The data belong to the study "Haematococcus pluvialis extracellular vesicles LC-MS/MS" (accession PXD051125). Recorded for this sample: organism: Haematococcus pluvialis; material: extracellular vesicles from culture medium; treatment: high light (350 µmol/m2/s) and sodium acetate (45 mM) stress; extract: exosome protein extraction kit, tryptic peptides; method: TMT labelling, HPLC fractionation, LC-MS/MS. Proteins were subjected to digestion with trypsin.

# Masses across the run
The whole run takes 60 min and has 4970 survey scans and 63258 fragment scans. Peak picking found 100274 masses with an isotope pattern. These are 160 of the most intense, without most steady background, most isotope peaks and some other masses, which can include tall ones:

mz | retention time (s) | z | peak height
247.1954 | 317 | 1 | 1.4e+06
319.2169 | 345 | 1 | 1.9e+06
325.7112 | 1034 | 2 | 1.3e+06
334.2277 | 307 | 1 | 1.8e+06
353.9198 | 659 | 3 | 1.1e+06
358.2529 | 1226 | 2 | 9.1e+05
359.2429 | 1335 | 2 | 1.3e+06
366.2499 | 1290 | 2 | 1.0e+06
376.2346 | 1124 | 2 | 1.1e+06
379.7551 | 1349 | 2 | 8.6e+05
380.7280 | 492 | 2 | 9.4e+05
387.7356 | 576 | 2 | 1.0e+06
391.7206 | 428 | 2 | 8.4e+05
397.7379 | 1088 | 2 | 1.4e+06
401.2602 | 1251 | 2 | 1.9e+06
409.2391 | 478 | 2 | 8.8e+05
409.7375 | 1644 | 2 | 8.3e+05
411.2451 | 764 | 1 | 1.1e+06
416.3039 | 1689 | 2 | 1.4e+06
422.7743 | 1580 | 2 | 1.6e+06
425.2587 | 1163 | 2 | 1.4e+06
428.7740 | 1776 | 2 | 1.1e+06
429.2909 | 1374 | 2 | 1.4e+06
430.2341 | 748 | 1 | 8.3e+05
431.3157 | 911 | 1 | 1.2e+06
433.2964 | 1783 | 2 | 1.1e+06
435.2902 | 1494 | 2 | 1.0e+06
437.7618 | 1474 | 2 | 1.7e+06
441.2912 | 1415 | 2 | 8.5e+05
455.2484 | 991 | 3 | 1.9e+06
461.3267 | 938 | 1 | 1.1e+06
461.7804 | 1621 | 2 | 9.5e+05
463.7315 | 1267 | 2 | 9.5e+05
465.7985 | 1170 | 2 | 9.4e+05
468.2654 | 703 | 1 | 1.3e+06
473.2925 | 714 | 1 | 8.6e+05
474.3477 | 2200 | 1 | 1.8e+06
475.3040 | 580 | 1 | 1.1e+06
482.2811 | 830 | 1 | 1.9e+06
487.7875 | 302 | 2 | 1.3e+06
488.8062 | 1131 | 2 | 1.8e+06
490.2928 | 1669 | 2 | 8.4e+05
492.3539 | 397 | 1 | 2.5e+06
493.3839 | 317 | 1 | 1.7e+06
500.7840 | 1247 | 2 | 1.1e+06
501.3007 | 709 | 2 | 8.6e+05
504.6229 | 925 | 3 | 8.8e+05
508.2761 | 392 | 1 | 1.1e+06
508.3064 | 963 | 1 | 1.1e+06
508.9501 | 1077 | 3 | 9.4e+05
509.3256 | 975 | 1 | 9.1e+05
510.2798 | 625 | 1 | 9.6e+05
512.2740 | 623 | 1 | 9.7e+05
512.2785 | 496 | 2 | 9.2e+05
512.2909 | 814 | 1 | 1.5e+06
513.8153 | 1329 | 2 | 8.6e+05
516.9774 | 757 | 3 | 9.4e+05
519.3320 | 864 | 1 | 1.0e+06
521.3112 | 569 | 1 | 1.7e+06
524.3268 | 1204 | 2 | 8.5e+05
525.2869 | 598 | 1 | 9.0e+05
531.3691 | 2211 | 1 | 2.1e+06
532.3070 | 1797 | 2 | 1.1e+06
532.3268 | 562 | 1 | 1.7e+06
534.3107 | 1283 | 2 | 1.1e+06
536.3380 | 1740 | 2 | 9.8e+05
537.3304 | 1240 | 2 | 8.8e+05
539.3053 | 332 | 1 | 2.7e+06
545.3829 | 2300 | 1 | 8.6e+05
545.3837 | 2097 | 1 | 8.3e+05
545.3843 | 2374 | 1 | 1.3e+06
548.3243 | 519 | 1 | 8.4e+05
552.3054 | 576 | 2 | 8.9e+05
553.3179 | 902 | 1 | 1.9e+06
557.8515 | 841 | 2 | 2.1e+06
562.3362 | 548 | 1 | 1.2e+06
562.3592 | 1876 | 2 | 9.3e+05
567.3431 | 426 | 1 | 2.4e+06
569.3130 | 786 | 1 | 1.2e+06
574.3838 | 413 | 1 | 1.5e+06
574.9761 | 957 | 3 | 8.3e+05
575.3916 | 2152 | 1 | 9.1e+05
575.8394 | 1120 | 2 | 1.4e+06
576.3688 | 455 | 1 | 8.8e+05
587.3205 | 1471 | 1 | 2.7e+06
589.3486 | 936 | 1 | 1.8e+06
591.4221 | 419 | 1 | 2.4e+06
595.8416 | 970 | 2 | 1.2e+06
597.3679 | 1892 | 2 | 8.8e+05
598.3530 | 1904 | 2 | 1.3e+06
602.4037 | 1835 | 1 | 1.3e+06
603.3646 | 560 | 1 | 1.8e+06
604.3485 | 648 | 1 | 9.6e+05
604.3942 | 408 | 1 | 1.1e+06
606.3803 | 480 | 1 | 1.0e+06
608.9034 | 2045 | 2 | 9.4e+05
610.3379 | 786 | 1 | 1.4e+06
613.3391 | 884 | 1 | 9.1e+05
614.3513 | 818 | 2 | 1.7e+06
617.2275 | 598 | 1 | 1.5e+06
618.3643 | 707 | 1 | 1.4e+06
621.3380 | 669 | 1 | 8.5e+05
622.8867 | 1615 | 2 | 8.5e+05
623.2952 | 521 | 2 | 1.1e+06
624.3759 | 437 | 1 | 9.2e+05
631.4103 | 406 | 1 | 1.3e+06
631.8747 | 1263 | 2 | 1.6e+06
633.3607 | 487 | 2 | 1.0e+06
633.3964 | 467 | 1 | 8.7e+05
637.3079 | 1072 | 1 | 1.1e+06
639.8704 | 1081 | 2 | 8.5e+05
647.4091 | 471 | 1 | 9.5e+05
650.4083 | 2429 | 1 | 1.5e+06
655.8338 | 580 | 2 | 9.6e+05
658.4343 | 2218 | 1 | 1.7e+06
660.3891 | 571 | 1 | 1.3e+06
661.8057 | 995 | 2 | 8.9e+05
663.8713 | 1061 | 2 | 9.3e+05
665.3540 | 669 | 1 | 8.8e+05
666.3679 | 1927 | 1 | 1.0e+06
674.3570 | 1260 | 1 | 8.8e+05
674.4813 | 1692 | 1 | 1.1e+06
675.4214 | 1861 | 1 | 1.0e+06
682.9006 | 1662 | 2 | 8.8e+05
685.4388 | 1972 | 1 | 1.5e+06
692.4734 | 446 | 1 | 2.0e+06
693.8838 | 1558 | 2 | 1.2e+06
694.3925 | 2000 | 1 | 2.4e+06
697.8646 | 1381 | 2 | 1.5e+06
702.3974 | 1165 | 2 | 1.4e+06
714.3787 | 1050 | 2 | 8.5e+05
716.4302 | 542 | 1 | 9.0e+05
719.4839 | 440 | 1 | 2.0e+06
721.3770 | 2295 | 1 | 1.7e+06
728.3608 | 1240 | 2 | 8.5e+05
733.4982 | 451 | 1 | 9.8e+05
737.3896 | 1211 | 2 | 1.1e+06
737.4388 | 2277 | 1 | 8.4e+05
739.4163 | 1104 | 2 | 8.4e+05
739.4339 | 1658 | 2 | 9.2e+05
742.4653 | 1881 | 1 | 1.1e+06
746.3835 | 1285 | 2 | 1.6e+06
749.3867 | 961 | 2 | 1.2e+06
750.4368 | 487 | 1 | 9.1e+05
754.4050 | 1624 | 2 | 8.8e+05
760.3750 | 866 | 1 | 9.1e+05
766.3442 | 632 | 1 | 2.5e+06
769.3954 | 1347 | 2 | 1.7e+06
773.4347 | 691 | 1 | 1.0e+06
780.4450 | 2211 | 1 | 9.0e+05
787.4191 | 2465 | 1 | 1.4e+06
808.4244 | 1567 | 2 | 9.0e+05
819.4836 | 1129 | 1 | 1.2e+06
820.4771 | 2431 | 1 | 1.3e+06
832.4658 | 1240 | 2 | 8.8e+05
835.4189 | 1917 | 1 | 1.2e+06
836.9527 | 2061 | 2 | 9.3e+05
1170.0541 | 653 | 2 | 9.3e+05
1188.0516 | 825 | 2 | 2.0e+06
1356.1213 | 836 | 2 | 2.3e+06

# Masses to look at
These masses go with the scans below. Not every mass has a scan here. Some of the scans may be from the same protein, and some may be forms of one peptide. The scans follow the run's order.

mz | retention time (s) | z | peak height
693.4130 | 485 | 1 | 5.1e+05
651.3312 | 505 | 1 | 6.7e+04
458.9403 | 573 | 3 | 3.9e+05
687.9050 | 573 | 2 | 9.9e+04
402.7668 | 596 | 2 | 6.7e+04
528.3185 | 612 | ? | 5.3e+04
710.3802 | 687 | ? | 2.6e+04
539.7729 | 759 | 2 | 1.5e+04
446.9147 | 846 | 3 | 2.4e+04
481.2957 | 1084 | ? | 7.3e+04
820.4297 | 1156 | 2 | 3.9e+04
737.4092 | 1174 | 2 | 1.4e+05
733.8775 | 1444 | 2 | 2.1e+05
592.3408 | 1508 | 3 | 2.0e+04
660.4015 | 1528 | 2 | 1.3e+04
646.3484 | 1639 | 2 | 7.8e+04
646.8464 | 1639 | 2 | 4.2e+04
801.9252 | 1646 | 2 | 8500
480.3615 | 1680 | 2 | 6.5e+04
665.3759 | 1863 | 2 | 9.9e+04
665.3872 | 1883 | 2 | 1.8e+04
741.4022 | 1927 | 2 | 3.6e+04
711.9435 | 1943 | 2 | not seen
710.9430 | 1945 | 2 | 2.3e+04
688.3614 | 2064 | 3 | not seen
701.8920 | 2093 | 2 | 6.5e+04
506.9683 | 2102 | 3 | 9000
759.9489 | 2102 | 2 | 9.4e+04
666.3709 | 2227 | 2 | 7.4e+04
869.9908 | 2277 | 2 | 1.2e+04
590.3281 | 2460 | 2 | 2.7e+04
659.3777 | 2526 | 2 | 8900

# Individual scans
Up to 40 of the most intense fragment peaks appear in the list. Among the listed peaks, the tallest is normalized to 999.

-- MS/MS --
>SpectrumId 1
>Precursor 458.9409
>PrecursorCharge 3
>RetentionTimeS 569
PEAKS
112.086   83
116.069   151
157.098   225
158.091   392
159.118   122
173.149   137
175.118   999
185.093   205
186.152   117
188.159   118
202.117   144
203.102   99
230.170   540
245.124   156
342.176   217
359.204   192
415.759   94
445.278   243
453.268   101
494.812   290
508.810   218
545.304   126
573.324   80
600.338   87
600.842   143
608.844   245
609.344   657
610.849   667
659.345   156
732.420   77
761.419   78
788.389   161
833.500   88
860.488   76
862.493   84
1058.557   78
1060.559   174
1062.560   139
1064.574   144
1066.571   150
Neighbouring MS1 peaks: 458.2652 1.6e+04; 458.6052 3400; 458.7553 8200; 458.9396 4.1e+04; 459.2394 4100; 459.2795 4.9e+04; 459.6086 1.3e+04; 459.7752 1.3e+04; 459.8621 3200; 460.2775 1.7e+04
Likeliest peptide: [TMT6plex]-K[TMT6plex]ENSVPSR
Reliability: 0.99
Fragment matches: 112.086 (immonium R-NH3), 158.091 (y1-NH3), 175.118 (y1), 230.170 (tag ion), 245.124 (y2-NH3), 342.176 (y3-NH3), 359.204 (y3), 415.759 (b3(2+)), 453.268 (parent-NH3(3+)), 508.810 (b5(2+)), 545.304 (y5), 659.345 (y6), 788.389 (y7)

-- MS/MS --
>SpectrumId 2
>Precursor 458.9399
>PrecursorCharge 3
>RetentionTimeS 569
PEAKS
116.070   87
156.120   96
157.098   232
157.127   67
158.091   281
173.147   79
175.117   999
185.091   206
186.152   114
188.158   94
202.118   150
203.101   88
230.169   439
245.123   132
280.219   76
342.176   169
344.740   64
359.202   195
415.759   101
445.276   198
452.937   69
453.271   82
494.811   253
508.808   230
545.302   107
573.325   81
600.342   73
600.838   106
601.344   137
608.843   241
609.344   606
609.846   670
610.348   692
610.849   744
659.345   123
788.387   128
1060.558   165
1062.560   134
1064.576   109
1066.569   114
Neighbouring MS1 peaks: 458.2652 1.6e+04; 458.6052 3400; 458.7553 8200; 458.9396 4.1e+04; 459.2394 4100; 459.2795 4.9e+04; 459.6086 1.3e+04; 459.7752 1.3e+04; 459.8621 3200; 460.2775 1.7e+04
The same precursor as scan 1 and at about the same time. The peaks in common include scan 1's b3(2+), b5(2+), y1, y3, y5, y6 and y7.
Likeliest peptide: [TMT6plex]-K[TMT6plex]ENSVPSR
Reliability: 0.99
Fragment matches: 158.091 (y1-NH3), 175.117 (y1), 230.169 (tag ion), 245.123 (y2-NH3), 342.176 (y3-NH3), 359.202 (y3), 415.759 (b3(2+)), 452.937 (parent-H2O(3+)), 453.271 (parent-H2O(3+)+i), 508.808 (b5(2+)), 545.302 (y5), 659.345 (y6), 788.387 (y7)

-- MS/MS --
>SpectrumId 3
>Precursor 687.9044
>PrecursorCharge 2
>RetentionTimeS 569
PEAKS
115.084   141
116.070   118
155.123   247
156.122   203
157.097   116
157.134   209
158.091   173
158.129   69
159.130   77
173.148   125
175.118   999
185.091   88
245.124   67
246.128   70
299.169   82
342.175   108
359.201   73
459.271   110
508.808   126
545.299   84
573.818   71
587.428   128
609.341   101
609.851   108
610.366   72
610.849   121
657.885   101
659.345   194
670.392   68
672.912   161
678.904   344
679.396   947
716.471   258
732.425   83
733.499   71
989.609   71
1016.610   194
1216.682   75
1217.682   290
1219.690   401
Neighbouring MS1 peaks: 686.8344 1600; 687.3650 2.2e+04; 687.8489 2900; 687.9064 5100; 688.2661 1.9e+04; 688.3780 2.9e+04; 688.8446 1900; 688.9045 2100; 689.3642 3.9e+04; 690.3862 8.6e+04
Same neutral mass as scan 2, in a different charge state and at about the same time. The peaks in common include scan 2's b5(2+), y1, y3, y5 and y6.
Likeliest peptide: [TMT6plex]-K[TMT6plex]ENSVPSR
Reliability: 0.99
Fragment matches: 157.097 (int(PS-CO)), 158.091 (y1-NH3), 175.118 (y1), 185.091 (int(PS)), 245.124 (y2-NH3), 342.175 (y3-NH3), 359.201 (y3), 459.271 (b4(2+)), 508.808 (b5(2+)), 545.299 (y5), 587.428 (b1), 659.345 (y6), 678.904 (parent-H2O(2+)), 679.396 (parent-NH3(2+)), 716.471 (b2), 1016.610 (b5)

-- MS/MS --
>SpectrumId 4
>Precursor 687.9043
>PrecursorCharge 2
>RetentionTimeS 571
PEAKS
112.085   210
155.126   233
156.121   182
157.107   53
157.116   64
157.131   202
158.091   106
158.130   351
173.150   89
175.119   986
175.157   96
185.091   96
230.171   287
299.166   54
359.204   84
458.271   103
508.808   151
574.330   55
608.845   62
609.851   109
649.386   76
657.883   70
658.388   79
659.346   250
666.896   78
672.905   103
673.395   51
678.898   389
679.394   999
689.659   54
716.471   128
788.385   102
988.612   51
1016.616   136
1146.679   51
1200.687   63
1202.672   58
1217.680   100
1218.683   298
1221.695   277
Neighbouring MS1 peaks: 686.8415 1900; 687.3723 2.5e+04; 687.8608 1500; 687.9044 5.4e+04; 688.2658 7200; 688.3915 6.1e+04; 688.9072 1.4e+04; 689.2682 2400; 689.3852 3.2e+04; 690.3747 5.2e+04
Same precursor as scan 3 and at about the same time. Shared peaks include scan 3's b2, b5, b5(2+), y1, y3 and y6.
Likeliest peptide: [TMT6plex]-K[TMT6plex]ENSVPSR
Reliability: 0.95
Fragment matches: 112.085 (immonium R-NH3), 157.107 (y1-H2O), 158.091 (y1-NH3), 175.119 (y1), 185.091 (int(PS)), 230.171 (tag ion), 359.204 (y3), 458.271 (y4), 508.808 (b5(2+)), 659.346 (y6), 678.898 (parent-H2O(2+)), 679.394 (parent-NH3(2+)), 716.471 (b2), 788.385 (y7), 988.612 (a5), 1016.616 (b5), 1200.687 (b7)

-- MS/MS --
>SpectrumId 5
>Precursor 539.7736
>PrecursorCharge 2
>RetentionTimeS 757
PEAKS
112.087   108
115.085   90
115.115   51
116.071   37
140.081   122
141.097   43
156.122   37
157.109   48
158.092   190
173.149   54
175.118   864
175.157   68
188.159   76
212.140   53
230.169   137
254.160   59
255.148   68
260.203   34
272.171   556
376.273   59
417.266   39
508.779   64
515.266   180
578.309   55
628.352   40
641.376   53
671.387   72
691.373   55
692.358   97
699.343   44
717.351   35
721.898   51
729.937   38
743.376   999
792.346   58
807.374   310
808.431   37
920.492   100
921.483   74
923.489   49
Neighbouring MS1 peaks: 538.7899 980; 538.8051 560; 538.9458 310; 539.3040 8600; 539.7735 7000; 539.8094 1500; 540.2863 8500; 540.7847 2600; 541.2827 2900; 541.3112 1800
Likeliest peptide: [TMT6plex]-M[Oxidation]SDIDPR
Reliability: 0.95
Fragment matches: 112.087 (immonium R-NH3), 157.109 (y1-H2O), 158.092 (y1-NH3), 175.118 (y1), 230.169 (tag ion), 254.160 (y2-H2O), 255.148 (y2-NH3), 272.171 (y2), 515.266 (b3-CH4SO), 628.352 (b4-CH4SO), 692.358 (b4), 743.376 (b5-CH4SO), 807.374 (b5)

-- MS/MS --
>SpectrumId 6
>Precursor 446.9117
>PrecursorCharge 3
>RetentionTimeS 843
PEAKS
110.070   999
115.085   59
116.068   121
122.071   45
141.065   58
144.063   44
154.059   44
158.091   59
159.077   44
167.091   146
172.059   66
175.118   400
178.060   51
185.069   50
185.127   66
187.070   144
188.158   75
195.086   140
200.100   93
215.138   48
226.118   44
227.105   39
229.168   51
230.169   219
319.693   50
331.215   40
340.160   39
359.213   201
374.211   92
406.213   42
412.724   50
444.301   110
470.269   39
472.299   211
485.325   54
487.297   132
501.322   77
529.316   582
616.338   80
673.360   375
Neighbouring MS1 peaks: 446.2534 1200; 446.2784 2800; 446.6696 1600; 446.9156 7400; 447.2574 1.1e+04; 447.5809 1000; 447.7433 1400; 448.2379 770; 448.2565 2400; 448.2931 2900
Likeliest peptide: [TMT6plex]-ELGHGELAQR
Reliability: 0.90
Fragment matches: 110.070 (immonium H), 158.091 (y1-NH3), 159.077 (int(GE-CO)), 167.091 (int(GH-CO)), 175.118 (y1), 185.127 (int(LA)), 187.070 (int(GE)), 195.086 (int(GH)), 200.100 (int(AQ)), 230.169 (tag ion), 331.215 (a1), 359.213 (b1), 374.211 (y3), 444.301 (a2), 470.269 (y4-NH3), 472.299 (b2), 487.297 (y4), 501.322 (a3), 529.316 (b3), 616.338 (y5), 673.360 (y6)

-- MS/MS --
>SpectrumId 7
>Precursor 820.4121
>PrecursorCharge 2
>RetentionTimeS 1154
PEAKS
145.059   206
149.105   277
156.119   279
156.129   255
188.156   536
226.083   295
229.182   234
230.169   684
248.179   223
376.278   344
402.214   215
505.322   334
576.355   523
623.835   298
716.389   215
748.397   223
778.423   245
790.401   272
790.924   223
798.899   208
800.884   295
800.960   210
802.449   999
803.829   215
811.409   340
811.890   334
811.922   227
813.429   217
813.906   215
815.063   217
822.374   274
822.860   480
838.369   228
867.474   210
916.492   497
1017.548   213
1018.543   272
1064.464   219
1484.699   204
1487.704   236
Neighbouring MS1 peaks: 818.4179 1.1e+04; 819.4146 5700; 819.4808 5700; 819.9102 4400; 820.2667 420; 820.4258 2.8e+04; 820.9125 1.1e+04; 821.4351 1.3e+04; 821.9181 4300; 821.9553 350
Likeliest peptide: [TMT6plex]-YDDTNPEAEK[TMT6plex]
Reliability: 0.99
Fragment matches: 230.169 (tag ion), 376.278 (y1), 505.322 (y2), 576.355 (y3), 802.449 (y5), 811.409 (parent-H2O(2+)), 811.890 (parent-NH3(2+)), 838.369 (b5), 916.492 (y6), 1017.548 (y7), 1018.543 (y7+i), 1064.464 (b7)

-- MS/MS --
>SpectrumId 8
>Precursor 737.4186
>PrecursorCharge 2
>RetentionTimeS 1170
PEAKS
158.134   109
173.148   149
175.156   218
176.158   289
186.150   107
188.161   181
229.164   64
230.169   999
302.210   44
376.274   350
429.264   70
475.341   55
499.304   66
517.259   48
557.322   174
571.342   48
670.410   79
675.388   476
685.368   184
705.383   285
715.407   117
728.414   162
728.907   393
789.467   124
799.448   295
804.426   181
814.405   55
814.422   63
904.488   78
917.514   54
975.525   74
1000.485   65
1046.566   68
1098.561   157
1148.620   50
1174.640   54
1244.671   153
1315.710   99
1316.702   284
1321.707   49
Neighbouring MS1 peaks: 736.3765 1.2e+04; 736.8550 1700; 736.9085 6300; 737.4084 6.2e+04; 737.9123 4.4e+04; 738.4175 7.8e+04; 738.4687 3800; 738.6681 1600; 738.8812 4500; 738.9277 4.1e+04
Likeliest peptide: [TMT6plex]-PTAADEANVK[TMT6plex]
Reliability: 0.99
Fragment matches: 230.169 (tag ion), 376.274 (y1), 475.341 (y2), 499.304 (b3), 685.368 (b5), 728.414 (parent-H2O(2+)), 728.907 (parent-NH3(2+)), 789.467 (y5), 814.422 (b6), 904.488 (y6), 975.525 (y7), 1046.566 (y8), 1098.561 (b9)

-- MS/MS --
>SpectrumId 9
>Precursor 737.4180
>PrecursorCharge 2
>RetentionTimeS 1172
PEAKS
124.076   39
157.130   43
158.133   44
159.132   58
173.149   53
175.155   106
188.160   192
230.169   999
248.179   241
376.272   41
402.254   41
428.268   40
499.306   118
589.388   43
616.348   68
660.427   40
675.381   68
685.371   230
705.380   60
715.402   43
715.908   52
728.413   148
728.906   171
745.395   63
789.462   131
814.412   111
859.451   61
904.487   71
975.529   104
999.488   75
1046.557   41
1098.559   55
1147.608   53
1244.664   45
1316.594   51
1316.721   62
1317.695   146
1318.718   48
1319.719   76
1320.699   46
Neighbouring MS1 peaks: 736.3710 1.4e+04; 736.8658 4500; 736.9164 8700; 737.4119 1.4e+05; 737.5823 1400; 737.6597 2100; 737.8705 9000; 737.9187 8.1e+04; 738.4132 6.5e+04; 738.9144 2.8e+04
The same precursor as scan 8 and at about the same time. The peaks in common include scan 8's b5, b6, b9, y1, y5, y6, y7 and y8.
Likeliest peptide: [TMT6plex]-PTAADEANVK[TMT6plex]
Reliability: 0.99
Fragment matches: 230.169 (tag ion), 376.272 (y1), 428.268 (b2), 499.306 (b3), 589.388 (y3), 660.427 (y4), 685.371 (b5), 728.413 (parent-H2O(2+)), 728.906 (parent-NH3(2+)), 789.462 (y5), 814.412 (b6), 904.487 (y6), 975.529 (y7), 999.488 (b8), 1046.557 (y8), 1098.559 (b9), 1147.608 (y9)

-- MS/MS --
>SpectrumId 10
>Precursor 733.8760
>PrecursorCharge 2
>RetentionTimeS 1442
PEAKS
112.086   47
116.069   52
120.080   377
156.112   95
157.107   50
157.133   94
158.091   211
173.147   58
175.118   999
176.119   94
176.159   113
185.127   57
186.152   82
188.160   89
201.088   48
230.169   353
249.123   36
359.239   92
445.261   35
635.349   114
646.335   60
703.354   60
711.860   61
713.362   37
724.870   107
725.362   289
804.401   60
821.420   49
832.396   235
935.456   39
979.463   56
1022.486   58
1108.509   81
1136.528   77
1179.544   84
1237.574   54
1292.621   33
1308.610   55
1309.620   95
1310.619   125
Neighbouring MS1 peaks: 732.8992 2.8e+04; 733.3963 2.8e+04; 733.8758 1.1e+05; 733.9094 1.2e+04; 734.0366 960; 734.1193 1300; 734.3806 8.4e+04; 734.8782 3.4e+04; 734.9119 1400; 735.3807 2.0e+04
Likeliest peptide: [TMT6plex]-TNSNGEFEALR
Reliability: 0.99
Fragment matches: 112.086 (immonium R-NH3), 120.080 (immonium F), 157.107 (y1-H2O), 157.133 (int(AL-CO)), 158.091 (y1-NH3), 175.118 (y1), 185.127 (int(AL)), 201.088 (int(EA)), 230.169 (tag ion), 359.239 (y3), 445.261 (b2), 635.349 (y5), 646.335 (b4), 703.354 (b5), 724.870 (parent-H2O(2+)), 725.362 (parent-NH3(2+)), 804.401 (a6), 821.420 (y7), 832.396 (b6), 935.456 (y8), 979.463 (b7), 1022.486 (y9), 1108.509 (b8), 1136.528 (y10), 1179.544 (b9), 1292.621 (b10)

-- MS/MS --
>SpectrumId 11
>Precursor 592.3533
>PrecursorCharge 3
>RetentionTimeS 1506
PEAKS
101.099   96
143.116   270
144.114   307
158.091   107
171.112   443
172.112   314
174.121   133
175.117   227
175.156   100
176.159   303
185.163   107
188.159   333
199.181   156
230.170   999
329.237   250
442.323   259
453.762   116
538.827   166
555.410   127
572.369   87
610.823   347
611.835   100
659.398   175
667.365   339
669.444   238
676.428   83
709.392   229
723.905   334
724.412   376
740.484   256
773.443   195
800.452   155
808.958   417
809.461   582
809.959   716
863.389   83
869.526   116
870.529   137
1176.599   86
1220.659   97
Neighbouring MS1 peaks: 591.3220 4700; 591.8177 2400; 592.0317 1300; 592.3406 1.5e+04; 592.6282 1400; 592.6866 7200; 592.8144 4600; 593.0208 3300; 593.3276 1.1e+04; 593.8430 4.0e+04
Likeliest peptide: [TMT6plex]-VLIGGAETESGRK[TMT6plex]
Reliability: 0.99
Fragment matches: 230.170 (tag ion), 329.237 (b1), 442.323 (b2), 453.762 (y6(2+)), 555.410 (b3), 572.369 (y3-NH3), 610.823 (y10(2+)), 659.398 (y4-NH3), 667.365 (y11(2+)), 669.444 (b5), 676.428 (y4), 723.905 (y12(2+)), 724.412 (y12(2+)+i), 740.484 (b6), 869.526 (b7)

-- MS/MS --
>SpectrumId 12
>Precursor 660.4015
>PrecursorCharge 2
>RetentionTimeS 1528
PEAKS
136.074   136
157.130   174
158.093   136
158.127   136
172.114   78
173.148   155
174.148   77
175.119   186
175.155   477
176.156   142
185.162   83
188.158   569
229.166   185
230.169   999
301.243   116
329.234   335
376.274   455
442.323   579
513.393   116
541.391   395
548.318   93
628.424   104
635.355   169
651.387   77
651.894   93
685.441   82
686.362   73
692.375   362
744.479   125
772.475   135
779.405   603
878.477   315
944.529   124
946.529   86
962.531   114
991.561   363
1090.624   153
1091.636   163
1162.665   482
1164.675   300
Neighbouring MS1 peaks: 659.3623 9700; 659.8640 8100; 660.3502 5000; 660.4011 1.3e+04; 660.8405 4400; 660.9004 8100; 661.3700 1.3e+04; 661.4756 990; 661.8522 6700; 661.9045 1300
Likeliest peptide: [TMT6plex]-VLVSGSGDK[TMT6plex]
Reliability: 0.99
Fragment matches: 230.169 (tag ion), 301.243 (a1), 329.234 (b1), 376.274 (y1), 442.323 (b2), 513.393 (a3), 541.391 (b3), 548.318 (y3), 628.424 (b4), 635.355 (y4), 651.387 (parent-H2O(2+)), 651.894 (parent-NH3(2+)), 685.441 (b5), 692.375 (y5), 744.479 (a6), 772.475 (b6), 779.405 (y6), 878.477 (y7), 944.529 (b8), 991.561 (y8)

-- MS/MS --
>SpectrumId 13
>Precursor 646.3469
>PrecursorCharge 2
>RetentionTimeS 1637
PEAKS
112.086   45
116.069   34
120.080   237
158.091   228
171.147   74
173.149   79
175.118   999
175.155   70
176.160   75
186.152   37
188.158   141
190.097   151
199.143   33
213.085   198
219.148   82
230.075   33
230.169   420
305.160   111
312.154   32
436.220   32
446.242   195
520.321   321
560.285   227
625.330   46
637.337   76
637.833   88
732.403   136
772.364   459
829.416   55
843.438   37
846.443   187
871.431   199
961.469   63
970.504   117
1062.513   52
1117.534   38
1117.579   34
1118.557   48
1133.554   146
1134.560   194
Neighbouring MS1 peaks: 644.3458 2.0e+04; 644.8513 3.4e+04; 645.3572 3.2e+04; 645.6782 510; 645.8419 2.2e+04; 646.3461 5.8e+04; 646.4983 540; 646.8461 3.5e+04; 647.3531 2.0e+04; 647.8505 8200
Likeliest peptide: [TMT6plex]-TDNPDVVFR
Reliability: 0.99
Fragment matches: 112.086 (immonium R-NH3), 120.080 (immonium F), 158.091 (y1-NH3), 171.147 (int(VV-CO)), 175.118 (y1), 199.143 (int(VV)), 213.085 (int(PD)), 230.075 (int(DN)), 230.169 (tag ion), 305.160 (y2-NH3), 312.154 (int(PDV)), 446.242 (b2), 520.321 (y4), 560.285 (b3), 637.337 (parent-H2O(2+)), 637.833 (parent-NH3(2+)), 732.403 (y6), 772.364 (b5), 829.416 (y7-NH3), 843.438 (a6), 846.443 (y7), 871.431 (b6), 961.469 (y8), 970.504 (b7)

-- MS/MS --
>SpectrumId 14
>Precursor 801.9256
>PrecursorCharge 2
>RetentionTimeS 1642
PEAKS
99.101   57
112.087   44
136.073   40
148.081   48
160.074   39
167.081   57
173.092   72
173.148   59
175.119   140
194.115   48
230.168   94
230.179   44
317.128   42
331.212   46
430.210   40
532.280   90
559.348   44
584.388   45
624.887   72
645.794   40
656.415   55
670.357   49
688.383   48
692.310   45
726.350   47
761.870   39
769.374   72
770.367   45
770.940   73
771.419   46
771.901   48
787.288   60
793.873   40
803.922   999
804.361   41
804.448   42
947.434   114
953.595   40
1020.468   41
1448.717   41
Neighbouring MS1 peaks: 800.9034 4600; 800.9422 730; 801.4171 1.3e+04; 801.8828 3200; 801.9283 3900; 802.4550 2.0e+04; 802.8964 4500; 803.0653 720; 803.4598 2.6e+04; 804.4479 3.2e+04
Likeliest peptide: [TMT6plex]-ELLAPSAC[Carbamidomethyl]TAAGGR
Reliability: 0.85
Fragment matches: 112.087 (immonium R-NH3), 175.119 (y1), 230.168 (tag ion), 331.212 (a1), 532.280 (y6), 656.415 (b4), 692.310 (y7), 947.434 (y10)

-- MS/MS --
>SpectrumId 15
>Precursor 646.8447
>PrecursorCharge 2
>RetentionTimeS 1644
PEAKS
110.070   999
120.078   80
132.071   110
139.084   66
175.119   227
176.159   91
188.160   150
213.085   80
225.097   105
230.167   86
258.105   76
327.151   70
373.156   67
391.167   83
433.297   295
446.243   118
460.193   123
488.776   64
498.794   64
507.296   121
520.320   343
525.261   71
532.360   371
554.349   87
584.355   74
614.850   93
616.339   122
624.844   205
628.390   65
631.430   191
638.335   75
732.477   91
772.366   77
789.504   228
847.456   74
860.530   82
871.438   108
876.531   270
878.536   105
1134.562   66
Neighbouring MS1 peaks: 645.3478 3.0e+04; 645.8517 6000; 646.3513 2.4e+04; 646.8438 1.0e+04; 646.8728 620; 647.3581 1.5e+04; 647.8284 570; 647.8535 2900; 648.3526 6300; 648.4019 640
Likeliest peptide: [TMT6plex]-TDNPDVVFR at M+1
Reliability: 0.98
Fragment matches: 120.078 (immonium F), 175.119 (y1), 446.243 (b2), 520.320 (y4), 772.366 (b5), 871.438 (b6)

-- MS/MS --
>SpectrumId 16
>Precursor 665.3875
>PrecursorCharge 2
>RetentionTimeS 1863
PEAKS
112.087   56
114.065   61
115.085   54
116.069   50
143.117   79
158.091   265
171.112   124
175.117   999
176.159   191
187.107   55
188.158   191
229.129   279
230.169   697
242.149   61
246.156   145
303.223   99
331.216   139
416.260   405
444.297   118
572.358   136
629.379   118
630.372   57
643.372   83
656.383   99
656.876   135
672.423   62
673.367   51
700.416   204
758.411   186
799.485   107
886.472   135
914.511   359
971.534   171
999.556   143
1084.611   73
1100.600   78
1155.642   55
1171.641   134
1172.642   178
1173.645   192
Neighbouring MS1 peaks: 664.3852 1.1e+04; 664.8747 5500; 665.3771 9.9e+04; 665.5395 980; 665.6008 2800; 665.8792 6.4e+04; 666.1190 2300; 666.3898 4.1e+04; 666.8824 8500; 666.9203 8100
Likeliest peptide: [TMT6plex]-TLQGAVDGLAR
Reliability: 0.99
Fragment matches: 112.087 (immonium R-NH3), 143.117 (int(AV-CO)), 158.091 (y1-NH3), 171.112 (int(AV)), 175.117 (y1), 229.129 (y2-NH3), 230.169 (tag ion), 242.149 (int(LQ)), 246.156 (y2), 303.223 (a1), 331.216 (b1), 416.260 (y4), 444.297 (b2), 572.358 (b3), 629.379 (b4), 656.383 (parent-H2O(2+)), 656.876 (parent-NH3(2+)), 672.423 (a5), 700.416 (b5), 758.411 (y8), 799.485 (b6), 886.472 (y9), 914.511 (b7), 971.534 (b8), 999.556 (y10), 1084.611 (b9), 1155.642 (b10)

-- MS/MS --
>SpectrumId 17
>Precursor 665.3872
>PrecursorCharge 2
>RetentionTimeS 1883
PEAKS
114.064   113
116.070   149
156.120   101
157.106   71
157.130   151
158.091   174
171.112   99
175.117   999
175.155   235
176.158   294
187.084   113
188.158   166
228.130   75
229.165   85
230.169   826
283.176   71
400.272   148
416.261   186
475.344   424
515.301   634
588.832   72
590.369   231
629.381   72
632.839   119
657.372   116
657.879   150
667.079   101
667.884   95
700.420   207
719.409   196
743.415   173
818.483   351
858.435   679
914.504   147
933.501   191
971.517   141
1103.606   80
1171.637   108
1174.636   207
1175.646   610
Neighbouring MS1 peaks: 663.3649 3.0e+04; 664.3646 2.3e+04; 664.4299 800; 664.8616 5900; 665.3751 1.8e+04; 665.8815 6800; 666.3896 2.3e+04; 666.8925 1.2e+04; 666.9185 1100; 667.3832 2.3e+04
Same precursor as scan 16 and at about the same time. Recurring here: that scan's b4, b5, b7, b8, y1 and y4.
Likeliest peptide: [TMT6plex]-TLQGAVDGLAR
Reliability: 0.99
Fragment matches: 157.106 (y1-H2O), 158.091 (y1-NH3), 175.117 (y1), 230.169 (tag ion), 416.261 (y4), 629.381 (b4), 700.420 (b5), 914.504 (b7), 971.517 (b8)

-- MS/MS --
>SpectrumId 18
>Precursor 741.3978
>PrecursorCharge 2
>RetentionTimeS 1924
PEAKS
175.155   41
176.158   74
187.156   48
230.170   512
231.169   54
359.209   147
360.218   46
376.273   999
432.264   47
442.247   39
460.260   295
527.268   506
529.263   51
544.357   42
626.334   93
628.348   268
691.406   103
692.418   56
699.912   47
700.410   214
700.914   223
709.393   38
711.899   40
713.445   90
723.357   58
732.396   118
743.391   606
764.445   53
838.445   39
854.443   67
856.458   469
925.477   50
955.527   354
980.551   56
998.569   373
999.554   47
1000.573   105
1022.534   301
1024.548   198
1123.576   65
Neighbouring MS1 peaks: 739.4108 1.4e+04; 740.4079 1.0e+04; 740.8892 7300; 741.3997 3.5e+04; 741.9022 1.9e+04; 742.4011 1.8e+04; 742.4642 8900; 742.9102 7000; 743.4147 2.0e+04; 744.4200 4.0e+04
Likeliest peptide: [TMT6plex]-ETPAIDVC[Trioxidation]K[TMT6plex]
Reliability: 0.90
Fragment matches: 230.170 (tag ion), 359.209 (b1), 376.273 (y1), 432.264 (a2), 442.247 (b2-H2O), 460.260 (b2), 527.268 (y2), 626.334 (y3), 628.348 (b4), 723.357 (y4-H2O), 732.396 (parent-H2O(2+)), 838.445 (b6-H2O), 854.443 (y5), 856.458 (b6), 925.477 (y6), 955.527 (b7), 1022.534 (y7), 1123.576 (y8)

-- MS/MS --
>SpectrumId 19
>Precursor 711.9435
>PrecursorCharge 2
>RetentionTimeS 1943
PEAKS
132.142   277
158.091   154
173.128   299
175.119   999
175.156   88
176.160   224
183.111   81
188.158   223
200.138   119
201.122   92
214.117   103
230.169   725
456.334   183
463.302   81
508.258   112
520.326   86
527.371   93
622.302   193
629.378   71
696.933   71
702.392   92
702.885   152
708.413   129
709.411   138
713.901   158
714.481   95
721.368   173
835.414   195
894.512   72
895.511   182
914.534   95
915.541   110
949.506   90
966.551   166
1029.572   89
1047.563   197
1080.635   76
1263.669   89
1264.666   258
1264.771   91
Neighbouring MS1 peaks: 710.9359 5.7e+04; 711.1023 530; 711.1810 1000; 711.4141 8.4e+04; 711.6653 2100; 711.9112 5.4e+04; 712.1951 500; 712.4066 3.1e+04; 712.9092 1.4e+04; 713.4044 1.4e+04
Likeliest peptide: [TMT6plex]-LIASVSTGSK[TMT6plex] at M+2
Reliability: 0.75
Fragment matches: 230.169 (tag ion), 456.334 (b2), 463.302 (y2), 520.326 (y3), 527.371 (b3), 708.413 (y5), 709.411 (y5+i), 894.512 (y7), 895.511 (y7+i)

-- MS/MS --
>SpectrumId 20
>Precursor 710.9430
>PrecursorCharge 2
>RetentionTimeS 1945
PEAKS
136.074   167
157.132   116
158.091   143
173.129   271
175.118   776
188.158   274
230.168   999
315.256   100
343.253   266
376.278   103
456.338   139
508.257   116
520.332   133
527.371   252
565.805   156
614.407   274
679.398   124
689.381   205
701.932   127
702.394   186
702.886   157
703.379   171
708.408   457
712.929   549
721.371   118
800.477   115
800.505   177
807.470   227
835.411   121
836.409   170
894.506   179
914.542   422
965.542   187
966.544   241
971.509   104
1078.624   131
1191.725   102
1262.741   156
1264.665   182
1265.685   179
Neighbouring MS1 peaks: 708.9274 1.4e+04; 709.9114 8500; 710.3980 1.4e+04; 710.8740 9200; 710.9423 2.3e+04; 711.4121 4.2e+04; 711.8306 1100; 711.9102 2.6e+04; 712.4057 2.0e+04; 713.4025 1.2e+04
Likeliest peptide: [TMT6plex]-LIASVSTGSK[TMT6plex]
Reliability: 0.99
Fragment matches: 230.168 (tag ion), 315.256 (a1), 343.253 (b1), 376.278 (y1), 456.338 (b2), 520.332 (y3), 527.371 (b3), 614.407 (b4), 701.932 (parent-H2O(2+)), 708.408 (y5), 800.505 (b6), 807.470 (y6), 894.506 (y7), 965.542 (y8), 1078.624 (y9)

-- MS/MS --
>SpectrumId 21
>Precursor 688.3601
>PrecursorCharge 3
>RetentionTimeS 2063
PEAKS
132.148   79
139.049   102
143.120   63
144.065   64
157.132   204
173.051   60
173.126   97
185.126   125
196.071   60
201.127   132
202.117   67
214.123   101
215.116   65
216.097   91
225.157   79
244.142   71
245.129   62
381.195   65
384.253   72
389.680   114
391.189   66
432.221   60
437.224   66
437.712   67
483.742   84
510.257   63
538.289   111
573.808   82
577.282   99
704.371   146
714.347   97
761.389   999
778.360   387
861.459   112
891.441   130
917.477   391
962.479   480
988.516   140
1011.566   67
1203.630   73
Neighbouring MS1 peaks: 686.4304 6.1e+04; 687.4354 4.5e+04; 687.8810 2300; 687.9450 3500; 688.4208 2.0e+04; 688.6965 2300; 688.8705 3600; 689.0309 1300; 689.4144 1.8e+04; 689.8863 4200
Likeliest peptide: [TMT6plex]-EM[Oxidation]ANSIALAGVGGGLSGASR
Reliability: 0.90
Fragment matches: 157.132 (int(IA-CO)), 185.126 (int(IA)), 216.097 (int(SGA)), 244.142 (y2-H2O), 381.195 (y9(2+)), 577.282 (b3), 704.371 (y8), 761.389 (y9), 778.360 (b5), 891.441 (b6), 917.477 (y11), 962.479 (b7), 988.516 (y12), 1011.566 (b8-CH4SO), 1203.630 (b10)

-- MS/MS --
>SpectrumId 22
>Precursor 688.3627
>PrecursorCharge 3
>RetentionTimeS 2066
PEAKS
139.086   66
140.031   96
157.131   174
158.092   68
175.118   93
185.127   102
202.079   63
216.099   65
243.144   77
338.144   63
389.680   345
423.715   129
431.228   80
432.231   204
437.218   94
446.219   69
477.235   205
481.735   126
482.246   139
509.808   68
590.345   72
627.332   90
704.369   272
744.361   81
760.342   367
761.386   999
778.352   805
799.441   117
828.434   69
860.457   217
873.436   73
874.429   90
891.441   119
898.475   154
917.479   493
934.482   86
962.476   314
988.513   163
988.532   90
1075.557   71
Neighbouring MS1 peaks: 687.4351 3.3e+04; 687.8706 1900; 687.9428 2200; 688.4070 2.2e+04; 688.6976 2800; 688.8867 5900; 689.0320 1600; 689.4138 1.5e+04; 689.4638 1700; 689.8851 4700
Same precursor as scan 21 and at about the same time. The peaks in common include scan 21's b5, b6, b7, y8, y9, y11 and y12.
Likeliest peptide: [TMT6plex]-EM[Oxidation]ANSIALAGVGGGLSGASR
Reliability: 0.99
Fragment matches: 158.092 (y1-NH3), 175.118 (y1), 185.127 (int(IA)), 216.099 (int(SGA)), 477.235 (y5), 627.332 (b4-CH4SO), 704.369 (y8), 744.361 (y9-NH3), 760.342 (b5-H2O), 761.386 (y9), 778.352 (b5), 860.457 (y10), 873.436 (b6-H2O), 891.441 (b6), 898.475 (b7-CH4SO), 917.479 (y11), 934.482 (a7), 962.476 (b7), 988.513 (y12), 1075.557 (b8)

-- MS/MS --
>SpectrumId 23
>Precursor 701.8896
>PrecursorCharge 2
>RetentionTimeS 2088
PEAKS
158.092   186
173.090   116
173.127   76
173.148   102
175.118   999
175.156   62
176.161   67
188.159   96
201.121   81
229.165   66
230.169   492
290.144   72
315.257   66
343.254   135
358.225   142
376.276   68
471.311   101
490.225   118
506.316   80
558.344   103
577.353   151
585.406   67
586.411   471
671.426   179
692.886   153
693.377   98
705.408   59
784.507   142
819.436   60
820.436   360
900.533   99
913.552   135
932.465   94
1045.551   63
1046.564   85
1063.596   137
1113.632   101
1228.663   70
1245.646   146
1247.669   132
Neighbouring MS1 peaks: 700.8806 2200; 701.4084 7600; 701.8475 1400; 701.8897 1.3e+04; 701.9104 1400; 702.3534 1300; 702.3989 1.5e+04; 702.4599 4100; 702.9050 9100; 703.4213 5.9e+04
Likeliest peptide: [TMT6plex]-QLSLLEAEDR
Reliability: 0.99
Fragment matches: 158.092 (y1-NH3), 173.127 (int(LS-CO)), 175.118 (y1), 201.121 (int(LS)), 230.169 (tag ion), 290.144 (y2), 358.225 (b1), 471.311 (b2), 490.225 (y4), 558.344 (b3), 671.426 (b4), 692.886 (parent-H2O(2+)), 693.377 (parent-NH3(2+)), 784.507 (b5), 913.552 (b6), 932.465 (y8), 1045.551 (y9), 1113.632 (b8), 1228.663 (b9)

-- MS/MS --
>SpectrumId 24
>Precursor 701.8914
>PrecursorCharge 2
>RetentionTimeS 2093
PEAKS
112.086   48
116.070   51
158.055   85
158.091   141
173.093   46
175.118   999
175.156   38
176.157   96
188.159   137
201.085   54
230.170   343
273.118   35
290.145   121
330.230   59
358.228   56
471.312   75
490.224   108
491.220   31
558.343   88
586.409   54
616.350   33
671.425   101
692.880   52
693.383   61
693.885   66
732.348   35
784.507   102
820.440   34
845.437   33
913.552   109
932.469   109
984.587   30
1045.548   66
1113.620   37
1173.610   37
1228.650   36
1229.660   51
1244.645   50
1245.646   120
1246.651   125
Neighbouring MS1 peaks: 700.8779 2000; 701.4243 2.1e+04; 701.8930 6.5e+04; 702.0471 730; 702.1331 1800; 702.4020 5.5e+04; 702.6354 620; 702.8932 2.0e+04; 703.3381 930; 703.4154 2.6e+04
The same precursor as scan 23 and at about the same time. Shared peaks include scan 23's b6, b8, b9, y1, y2, y4, y8 and y9.
Likeliest peptide: [TMT6plex]-QLSLLEAEDR
Reliability: 0.99
Fragment matches: 112.086 (immonium R-NH3), 158.091 (y1-NH3), 173.093 (int(EA-CO)), 175.118 (y1), 201.085 (int(EA)), 230.170 (tag ion), 273.118 (y2-NH3), 290.145 (y2), 330.230 (a1), 358.228 (b1), 471.312 (b2), 490.224 (y4), 558.343 (b3), 671.425 (b4), 692.880 (parent-H2O(2+)), 693.383 (parent-NH3(2+)), 693.885 (parent-NH3(2+)+i), 732.348 (y6), 784.507 (b5), 845.437 (y7), 913.552 (b6), 932.469 (y8), 984.587 (b7), 1045.548 (y9), 1113.620 (b8), 1228.650 (b9), 1229.660 (b9+i)

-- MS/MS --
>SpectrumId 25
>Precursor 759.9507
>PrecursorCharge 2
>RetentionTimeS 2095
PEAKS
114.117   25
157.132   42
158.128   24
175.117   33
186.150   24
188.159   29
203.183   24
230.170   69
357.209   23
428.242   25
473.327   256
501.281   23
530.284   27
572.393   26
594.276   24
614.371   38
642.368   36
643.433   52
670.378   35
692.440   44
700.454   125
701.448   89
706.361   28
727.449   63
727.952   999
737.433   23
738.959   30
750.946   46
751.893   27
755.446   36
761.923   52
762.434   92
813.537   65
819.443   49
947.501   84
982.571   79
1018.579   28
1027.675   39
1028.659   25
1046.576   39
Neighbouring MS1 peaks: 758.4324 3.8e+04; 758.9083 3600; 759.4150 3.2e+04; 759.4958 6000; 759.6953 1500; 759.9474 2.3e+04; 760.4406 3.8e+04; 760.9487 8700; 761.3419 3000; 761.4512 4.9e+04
Likeliest peptide: [TMT6plex]-M[Oxidation]DTIIGAVPK[TMT6plex]
Reliability: 0.99
Fragment matches: 230.170 (tag ion), 473.327 (y2), 572.393 (y3), 642.368 (b4-CH4SO), 643.433 (y4), 700.454 (y5), 706.361 (b4), 727.952 (parent-CH4SO(2+)), 750.946 (parent-H2O(2+)), 755.446 (b5-CH4SO), 813.537 (y6), 819.443 (b5), 947.501 (b7), 982.571 (b8-CH4SO), 1018.579 (a8), 1027.675 (y8), 1046.576 (b8)

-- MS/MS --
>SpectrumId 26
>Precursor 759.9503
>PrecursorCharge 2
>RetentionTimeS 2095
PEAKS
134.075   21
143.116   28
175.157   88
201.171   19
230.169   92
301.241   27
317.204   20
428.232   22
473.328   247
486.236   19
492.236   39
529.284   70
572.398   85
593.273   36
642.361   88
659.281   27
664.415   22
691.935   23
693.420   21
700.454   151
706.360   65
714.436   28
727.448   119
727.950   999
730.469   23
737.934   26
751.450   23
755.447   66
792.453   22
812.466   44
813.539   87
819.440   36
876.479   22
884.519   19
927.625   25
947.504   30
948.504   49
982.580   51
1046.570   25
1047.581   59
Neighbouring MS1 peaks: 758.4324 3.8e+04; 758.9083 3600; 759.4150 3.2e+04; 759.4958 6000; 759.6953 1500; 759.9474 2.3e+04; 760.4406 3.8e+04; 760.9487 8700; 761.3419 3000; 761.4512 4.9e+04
The same precursor as scan 25 and at about the same time. The peaks in common include scan 25's b4, b5, b7, b8, y2, y3, y5 and y6.
Likeliest peptide: [TMT6plex]-M[Oxidation]DTIIGAVPK[TMT6plex]
Reliability: 0.99
Fragment matches: 230.169 (tag ion), 428.232 (b2-CH4SO), 473.328 (y2), 492.236 (b2), 529.284 (b3-CH4SO), 572.398 (y3), 593.273 (b3), 642.361 (b4-CH4SO), 700.454 (y5), 706.360 (b4), 727.950 (parent-CH4SO(2+)), 751.450 (parent-NH3(2+)), 755.447 (b5-CH4SO), 812.466 (b6-CH4SO), 813.539 (y6), 819.440 (b5), 876.479 (b6), 947.504 (b7), 982.580 (b8-CH4SO), 1046.570 (b8)

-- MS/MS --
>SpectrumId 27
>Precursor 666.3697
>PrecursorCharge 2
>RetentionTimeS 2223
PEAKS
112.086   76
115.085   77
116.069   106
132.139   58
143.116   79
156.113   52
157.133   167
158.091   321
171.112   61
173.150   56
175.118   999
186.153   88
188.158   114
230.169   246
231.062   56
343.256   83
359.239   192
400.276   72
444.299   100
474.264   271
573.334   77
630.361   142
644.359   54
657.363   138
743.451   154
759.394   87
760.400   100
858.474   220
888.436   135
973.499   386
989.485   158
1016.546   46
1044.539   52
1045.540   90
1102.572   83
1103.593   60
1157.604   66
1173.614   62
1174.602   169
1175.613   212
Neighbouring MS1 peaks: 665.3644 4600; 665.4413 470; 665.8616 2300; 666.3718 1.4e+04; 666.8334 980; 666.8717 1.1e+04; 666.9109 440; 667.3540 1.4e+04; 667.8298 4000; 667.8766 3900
Likeliest peptide: [TMT6plex]-LTEGLDDALR
Reliability: 0.99
Fragment matches: 112.086 (immonium R-NH3), 143.116 (int(GL-CO)), 158.091 (y1-NH3), 171.112 (int(GL)), 175.118 (y1), 230.169 (tag ion), 231.062 (int(DD)), 343.256 (b1), 359.239 (y3), 444.299 (b2), 474.264 (y4), 630.361 (b4), 657.363 (parent-H2O(2+)), 743.451 (b5), 759.394 (y7), 858.474 (b6), 888.436 (y8), 973.499 (b7), 989.485 (y9), 1016.546 (a8), 1044.539 (b8)

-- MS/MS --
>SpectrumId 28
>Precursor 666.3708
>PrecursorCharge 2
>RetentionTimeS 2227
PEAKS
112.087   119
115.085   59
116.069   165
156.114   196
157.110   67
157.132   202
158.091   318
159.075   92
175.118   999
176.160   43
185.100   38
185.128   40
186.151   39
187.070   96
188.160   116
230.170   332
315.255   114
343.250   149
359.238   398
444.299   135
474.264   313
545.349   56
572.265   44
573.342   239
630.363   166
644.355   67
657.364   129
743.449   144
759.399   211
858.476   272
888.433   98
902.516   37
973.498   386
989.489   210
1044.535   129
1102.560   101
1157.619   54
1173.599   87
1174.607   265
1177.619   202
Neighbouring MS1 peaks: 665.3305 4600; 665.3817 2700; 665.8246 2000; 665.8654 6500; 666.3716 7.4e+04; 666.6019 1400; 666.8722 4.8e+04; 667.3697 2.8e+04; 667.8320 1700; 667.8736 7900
Same precursor as scan 27 and at about the same time. The peaks in common include that scan's b7, b8, y1, y3, y4, y7, y8 and y9.
Likeliest peptide: [TMT6plex]-LTEGLDDALR
Reliability: 0.99
Fragment matches: 112.087 (immonium R-NH3), 157.132 (int(AL-CO)), 158.091 (y1-NH3), 159.075 (int(EG-CO)), 175.118 (y1), 185.128 (int(AL)), 187.070 (int(EG)), 230.170 (tag ion), 315.255 (a1), 343.250 (b1), 359.238 (y3), 444.299 (b2), 474.264 (y4), 545.349 (a3), 572.265 (y5-NH3), 573.342 (b3), 630.363 (b4), 657.364 (parent-H2O(2+)), 743.449 (b5), 759.399 (y7), 858.476 (b6), 888.433 (y8), 973.498 (b7), 989.489 (y9), 1044.535 (b8), 1157.619 (b9)

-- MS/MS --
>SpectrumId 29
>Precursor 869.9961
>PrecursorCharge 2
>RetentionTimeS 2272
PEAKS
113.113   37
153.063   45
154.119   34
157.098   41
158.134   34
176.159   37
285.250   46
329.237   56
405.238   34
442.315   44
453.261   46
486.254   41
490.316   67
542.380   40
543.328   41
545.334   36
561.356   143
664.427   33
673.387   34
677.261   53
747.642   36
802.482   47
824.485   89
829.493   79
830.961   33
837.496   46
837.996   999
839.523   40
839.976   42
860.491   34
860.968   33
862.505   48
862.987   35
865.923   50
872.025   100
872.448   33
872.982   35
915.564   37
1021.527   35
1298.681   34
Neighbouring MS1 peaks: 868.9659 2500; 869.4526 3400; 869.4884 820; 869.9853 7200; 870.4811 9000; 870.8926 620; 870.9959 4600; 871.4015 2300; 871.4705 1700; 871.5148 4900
Likeliest peptide: [TMT6plex]-VLGAM[Oxidation]FNTVANK[TMT6plex]
Reliability: 0.45
Fragment matches: 329.237 (b1), 442.315 (b2), 490.316 (y2), 561.356 (y3), 837.996 (parent-CH4SO(2+))

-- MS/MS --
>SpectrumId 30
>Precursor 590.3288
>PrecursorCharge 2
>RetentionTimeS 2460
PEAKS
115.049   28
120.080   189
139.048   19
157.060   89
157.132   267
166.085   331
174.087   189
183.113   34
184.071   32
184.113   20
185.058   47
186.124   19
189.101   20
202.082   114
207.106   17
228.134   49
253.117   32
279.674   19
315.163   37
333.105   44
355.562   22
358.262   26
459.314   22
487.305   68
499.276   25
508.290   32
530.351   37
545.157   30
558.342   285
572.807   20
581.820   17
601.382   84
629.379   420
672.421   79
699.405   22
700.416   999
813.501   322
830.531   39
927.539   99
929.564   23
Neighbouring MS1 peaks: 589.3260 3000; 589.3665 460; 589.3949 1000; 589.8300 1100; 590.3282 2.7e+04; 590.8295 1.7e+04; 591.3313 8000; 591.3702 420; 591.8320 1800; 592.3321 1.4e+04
Likeliest peptide: [TMT6plex]-GVTAAAINSF
Reliability: 0.99
Fragment matches: 120.080 (immonium F), 166.085 (y1), 174.087 (int(NS-CO)), 184.071 (int(NS-H2O)), 202.082 (int(NS)), 228.134 (int(IN)), 253.117 (y2), 315.163 (int(INS)), 358.262 (a2), 459.314 (a3), 487.305 (b3), 530.351 (a4), 558.342 (b4), 581.820 (parent-NH3(2+)), 601.382 (a5), 629.379 (b5), 672.421 (a6), 700.416 (b6), 813.501 (b7), 927.539 (b8)

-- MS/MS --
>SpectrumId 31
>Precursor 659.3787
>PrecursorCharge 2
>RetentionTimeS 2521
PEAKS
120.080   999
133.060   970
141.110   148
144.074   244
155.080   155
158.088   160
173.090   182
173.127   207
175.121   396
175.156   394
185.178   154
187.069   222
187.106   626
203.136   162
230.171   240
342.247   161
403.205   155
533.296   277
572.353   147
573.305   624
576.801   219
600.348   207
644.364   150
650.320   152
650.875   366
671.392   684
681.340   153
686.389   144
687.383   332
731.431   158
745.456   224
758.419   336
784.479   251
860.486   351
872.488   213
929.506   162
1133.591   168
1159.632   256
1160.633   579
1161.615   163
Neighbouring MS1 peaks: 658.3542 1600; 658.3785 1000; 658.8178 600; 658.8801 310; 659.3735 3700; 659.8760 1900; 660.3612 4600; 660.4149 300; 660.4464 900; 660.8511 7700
Likeliest peptide: [TMT6plex]-IDDIVSGITR
Reliability: 0.99
Fragment matches: 175.121 (y1), 230.171 (tag ion), 533.296 (y5), 573.305 (b3), 650.875 (parent-NH3(2+)), 686.389 (b4), 745.456 (y7), 860.486 (y8), 872.488 (b6), 929.506 (b7)

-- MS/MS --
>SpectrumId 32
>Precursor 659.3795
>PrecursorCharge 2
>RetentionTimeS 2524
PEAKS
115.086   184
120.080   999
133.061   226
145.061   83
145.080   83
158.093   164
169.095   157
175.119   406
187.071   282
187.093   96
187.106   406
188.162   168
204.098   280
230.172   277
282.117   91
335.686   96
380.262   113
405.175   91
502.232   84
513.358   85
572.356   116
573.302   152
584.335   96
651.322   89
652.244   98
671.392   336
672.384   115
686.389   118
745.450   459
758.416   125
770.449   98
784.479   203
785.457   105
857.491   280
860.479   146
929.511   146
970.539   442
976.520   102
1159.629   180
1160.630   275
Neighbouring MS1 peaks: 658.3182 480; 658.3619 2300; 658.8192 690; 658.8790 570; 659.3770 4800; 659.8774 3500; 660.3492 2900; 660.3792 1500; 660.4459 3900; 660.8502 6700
The same precursor as scan 31 and at about the same time. Shared peaks include that scan's b3, b4, b7, y1, y7 and y8.
Likeliest peptide: [TMT6plex]-IDDIVSGITR
Reliability: 0.99
Fragment matches: 158.093 (y1-NH3), 175.119 (y1), 573.302 (b3), 686.389 (b4), 745.450 (y7), 785.457 (b5), 860.479 (y8), 929.511 (b7)

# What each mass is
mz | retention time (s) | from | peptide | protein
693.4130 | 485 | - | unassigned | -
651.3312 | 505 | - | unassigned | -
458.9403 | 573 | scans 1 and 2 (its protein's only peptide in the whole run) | [TMT6plex]-K[TMT6plex]ENSVPSR | Plastid ribosomal protein L33 (A0A699Z7P6) (rests on one peptide)
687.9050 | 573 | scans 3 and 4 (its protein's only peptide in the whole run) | [TMT6plex]-K[TMT6plex]ENSVPSR | Plastid ribosomal protein L33 (A0A699Z7P6) (rests on one peptide)
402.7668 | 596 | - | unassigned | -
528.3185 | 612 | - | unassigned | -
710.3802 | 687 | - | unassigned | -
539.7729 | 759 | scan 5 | [TMT6plex]-M[Oxidation]SDIDPR | Eukaryotic translation initiation factor 5 (A0A699YZZ6)
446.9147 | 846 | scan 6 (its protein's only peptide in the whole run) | [TMT6plex]-ELGHGELAQR | Polyribonucleotidenucleotidyltransferase (A0A699ZNI1) (rests on one peptide)
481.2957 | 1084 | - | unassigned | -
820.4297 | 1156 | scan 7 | [TMT6plex]-YDDTNPEAEK[TMT6plex] | Glutaminyl-tRNA synthetase (A0A6A0AA10)
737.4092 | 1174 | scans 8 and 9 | [TMT6plex]-PTAADEANVK[TMT6plex] | non-specific serine/threonine protein kinase (A0A126WYQ3)
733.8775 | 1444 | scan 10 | [TMT6plex]-TNSNGEFEALR | Protein translocase subunit SecA (A0A699YQ19)
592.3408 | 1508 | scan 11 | [TMT6plex]-VLIGGAETESGRK[TMT6plex] | UDP-glucose 6-dehydrogenase (A0A6A0AGU9)
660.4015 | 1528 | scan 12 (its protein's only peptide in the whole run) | [TMT6plex]-VLVSGSGDK[TMT6plex] | Similar to prolyl oligopeptidase (A0A699YG94) (rests on one peptide)
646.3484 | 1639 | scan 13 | [TMT6plex]-TDNPDVVFR | Protein translocase subunit SecA (A0A699YQ19)
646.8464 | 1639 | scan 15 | [TMT6plex]-TDNPDVVFR at M+1 | Protein translocase subunit SecA (A0A699YQ19)
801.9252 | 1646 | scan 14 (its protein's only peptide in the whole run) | [TMT6plex]-ELLAPSAC[Carbamidomethyl]TAAGGR | MFS domain-containing protein (A0A699Z294) (rests on one peptide)
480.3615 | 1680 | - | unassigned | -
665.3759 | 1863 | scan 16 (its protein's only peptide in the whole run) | [TMT6plex]-TLQGAVDGLAR | Protein with predicted nucleoside-diphosphate-sugar epimerase activity (A0A6A0A0M2) (rests on one peptide)
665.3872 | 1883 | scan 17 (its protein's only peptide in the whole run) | [TMT6plex]-TLQGAVDGLAR | Protein with predicted nucleoside-diphosphate-sugar epimerase activity (A0A6A0A0M2) (rests on one peptide)
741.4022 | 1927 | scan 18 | [TMT6plex]-ETPAIDVC[Trioxidation]K[TMT6plex] | UDP-glucose 6-dehydrogenase (A0A6A0AGU9)
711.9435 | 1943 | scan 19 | [TMT6plex]-LIASVSTGSK[TMT6plex] at M+2 (uncertain) | UDP-glucose 6-dehydrogenase (A0A6A0AGU9), if the peptide is right
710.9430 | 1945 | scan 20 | [TMT6plex]-LIASVSTGSK[TMT6plex] | UDP-glucose 6-dehydrogenase (A0A6A0AGU9)
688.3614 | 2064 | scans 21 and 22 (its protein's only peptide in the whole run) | [TMT6plex]-EM[Oxidation]ANSIALAGVGGGLSGASR | Chloride channel protein (A0A6A0AAP4) (rests on one peptide)
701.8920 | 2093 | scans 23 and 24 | [TMT6plex]-QLSLLEAEDR | Protein translocase subunit SecA (A0A699YQ19)
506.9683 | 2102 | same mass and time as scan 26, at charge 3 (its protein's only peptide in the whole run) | [TMT6plex]-M[Oxidation]DTIIGAVPK[TMT6plex] | Thioredoxin domain-containing protein (A0A699YXK7) (rests on one peptide)
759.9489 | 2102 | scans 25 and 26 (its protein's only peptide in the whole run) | [TMT6plex]-M[Oxidation]DTIIGAVPK[TMT6plex] | Thioredoxin domain-containing protein (A0A699YXK7) (rests on one peptide)
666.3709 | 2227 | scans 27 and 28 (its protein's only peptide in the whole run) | [TMT6plex]-LTEGLDDALR | Uncharacterized protein (A0A699Z8R1) (rests on one peptide)
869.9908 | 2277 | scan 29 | [TMT6plex]-VLGAM[Oxidation]FNTVANK[TMT6plex] (only a guess) | UDP-glucose 6-dehydrogenase (A0A6A0AGU9), if the peptide is right
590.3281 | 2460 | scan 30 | [TMT6plex]-GVTAAAINSF | Glutaminyl-tRNA synthetase (A0A6A0AA10)
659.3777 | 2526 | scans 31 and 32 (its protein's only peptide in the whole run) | [TMT6plex]-IDDIVSGITR | CCT-gamma (A0A699YKG8) (rests on one peptide)

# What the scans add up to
- Scans 7 and 30: 2 peptides of Glutaminyl-tRNA synthetase (HaLaN_27440, A0A6A0AA10, Haematococcus lacustris). These scans cover residues 296-305 and 484-493 of its 537 residues.
- Scans 10, 13, 15, 23 and 24: 3 peptides of Protein translocase subunit SecA (HaLaN_07875, A0A699YQ19, Haematococcus lacustris). These scans cover residues 32-40, 205-214 and 419-429 of its 528 residues.
- Scans 11, 18 and 20: 3 peptides of UDP-glucose 6-dehydrogenase (HaLaN_30582, A0A6A0AGU9, Haematococcus lacustris). These scans cover residues 118-127, 182-194 and 351-359 of its 485 residues. Scans 19 and 29 may belong here too.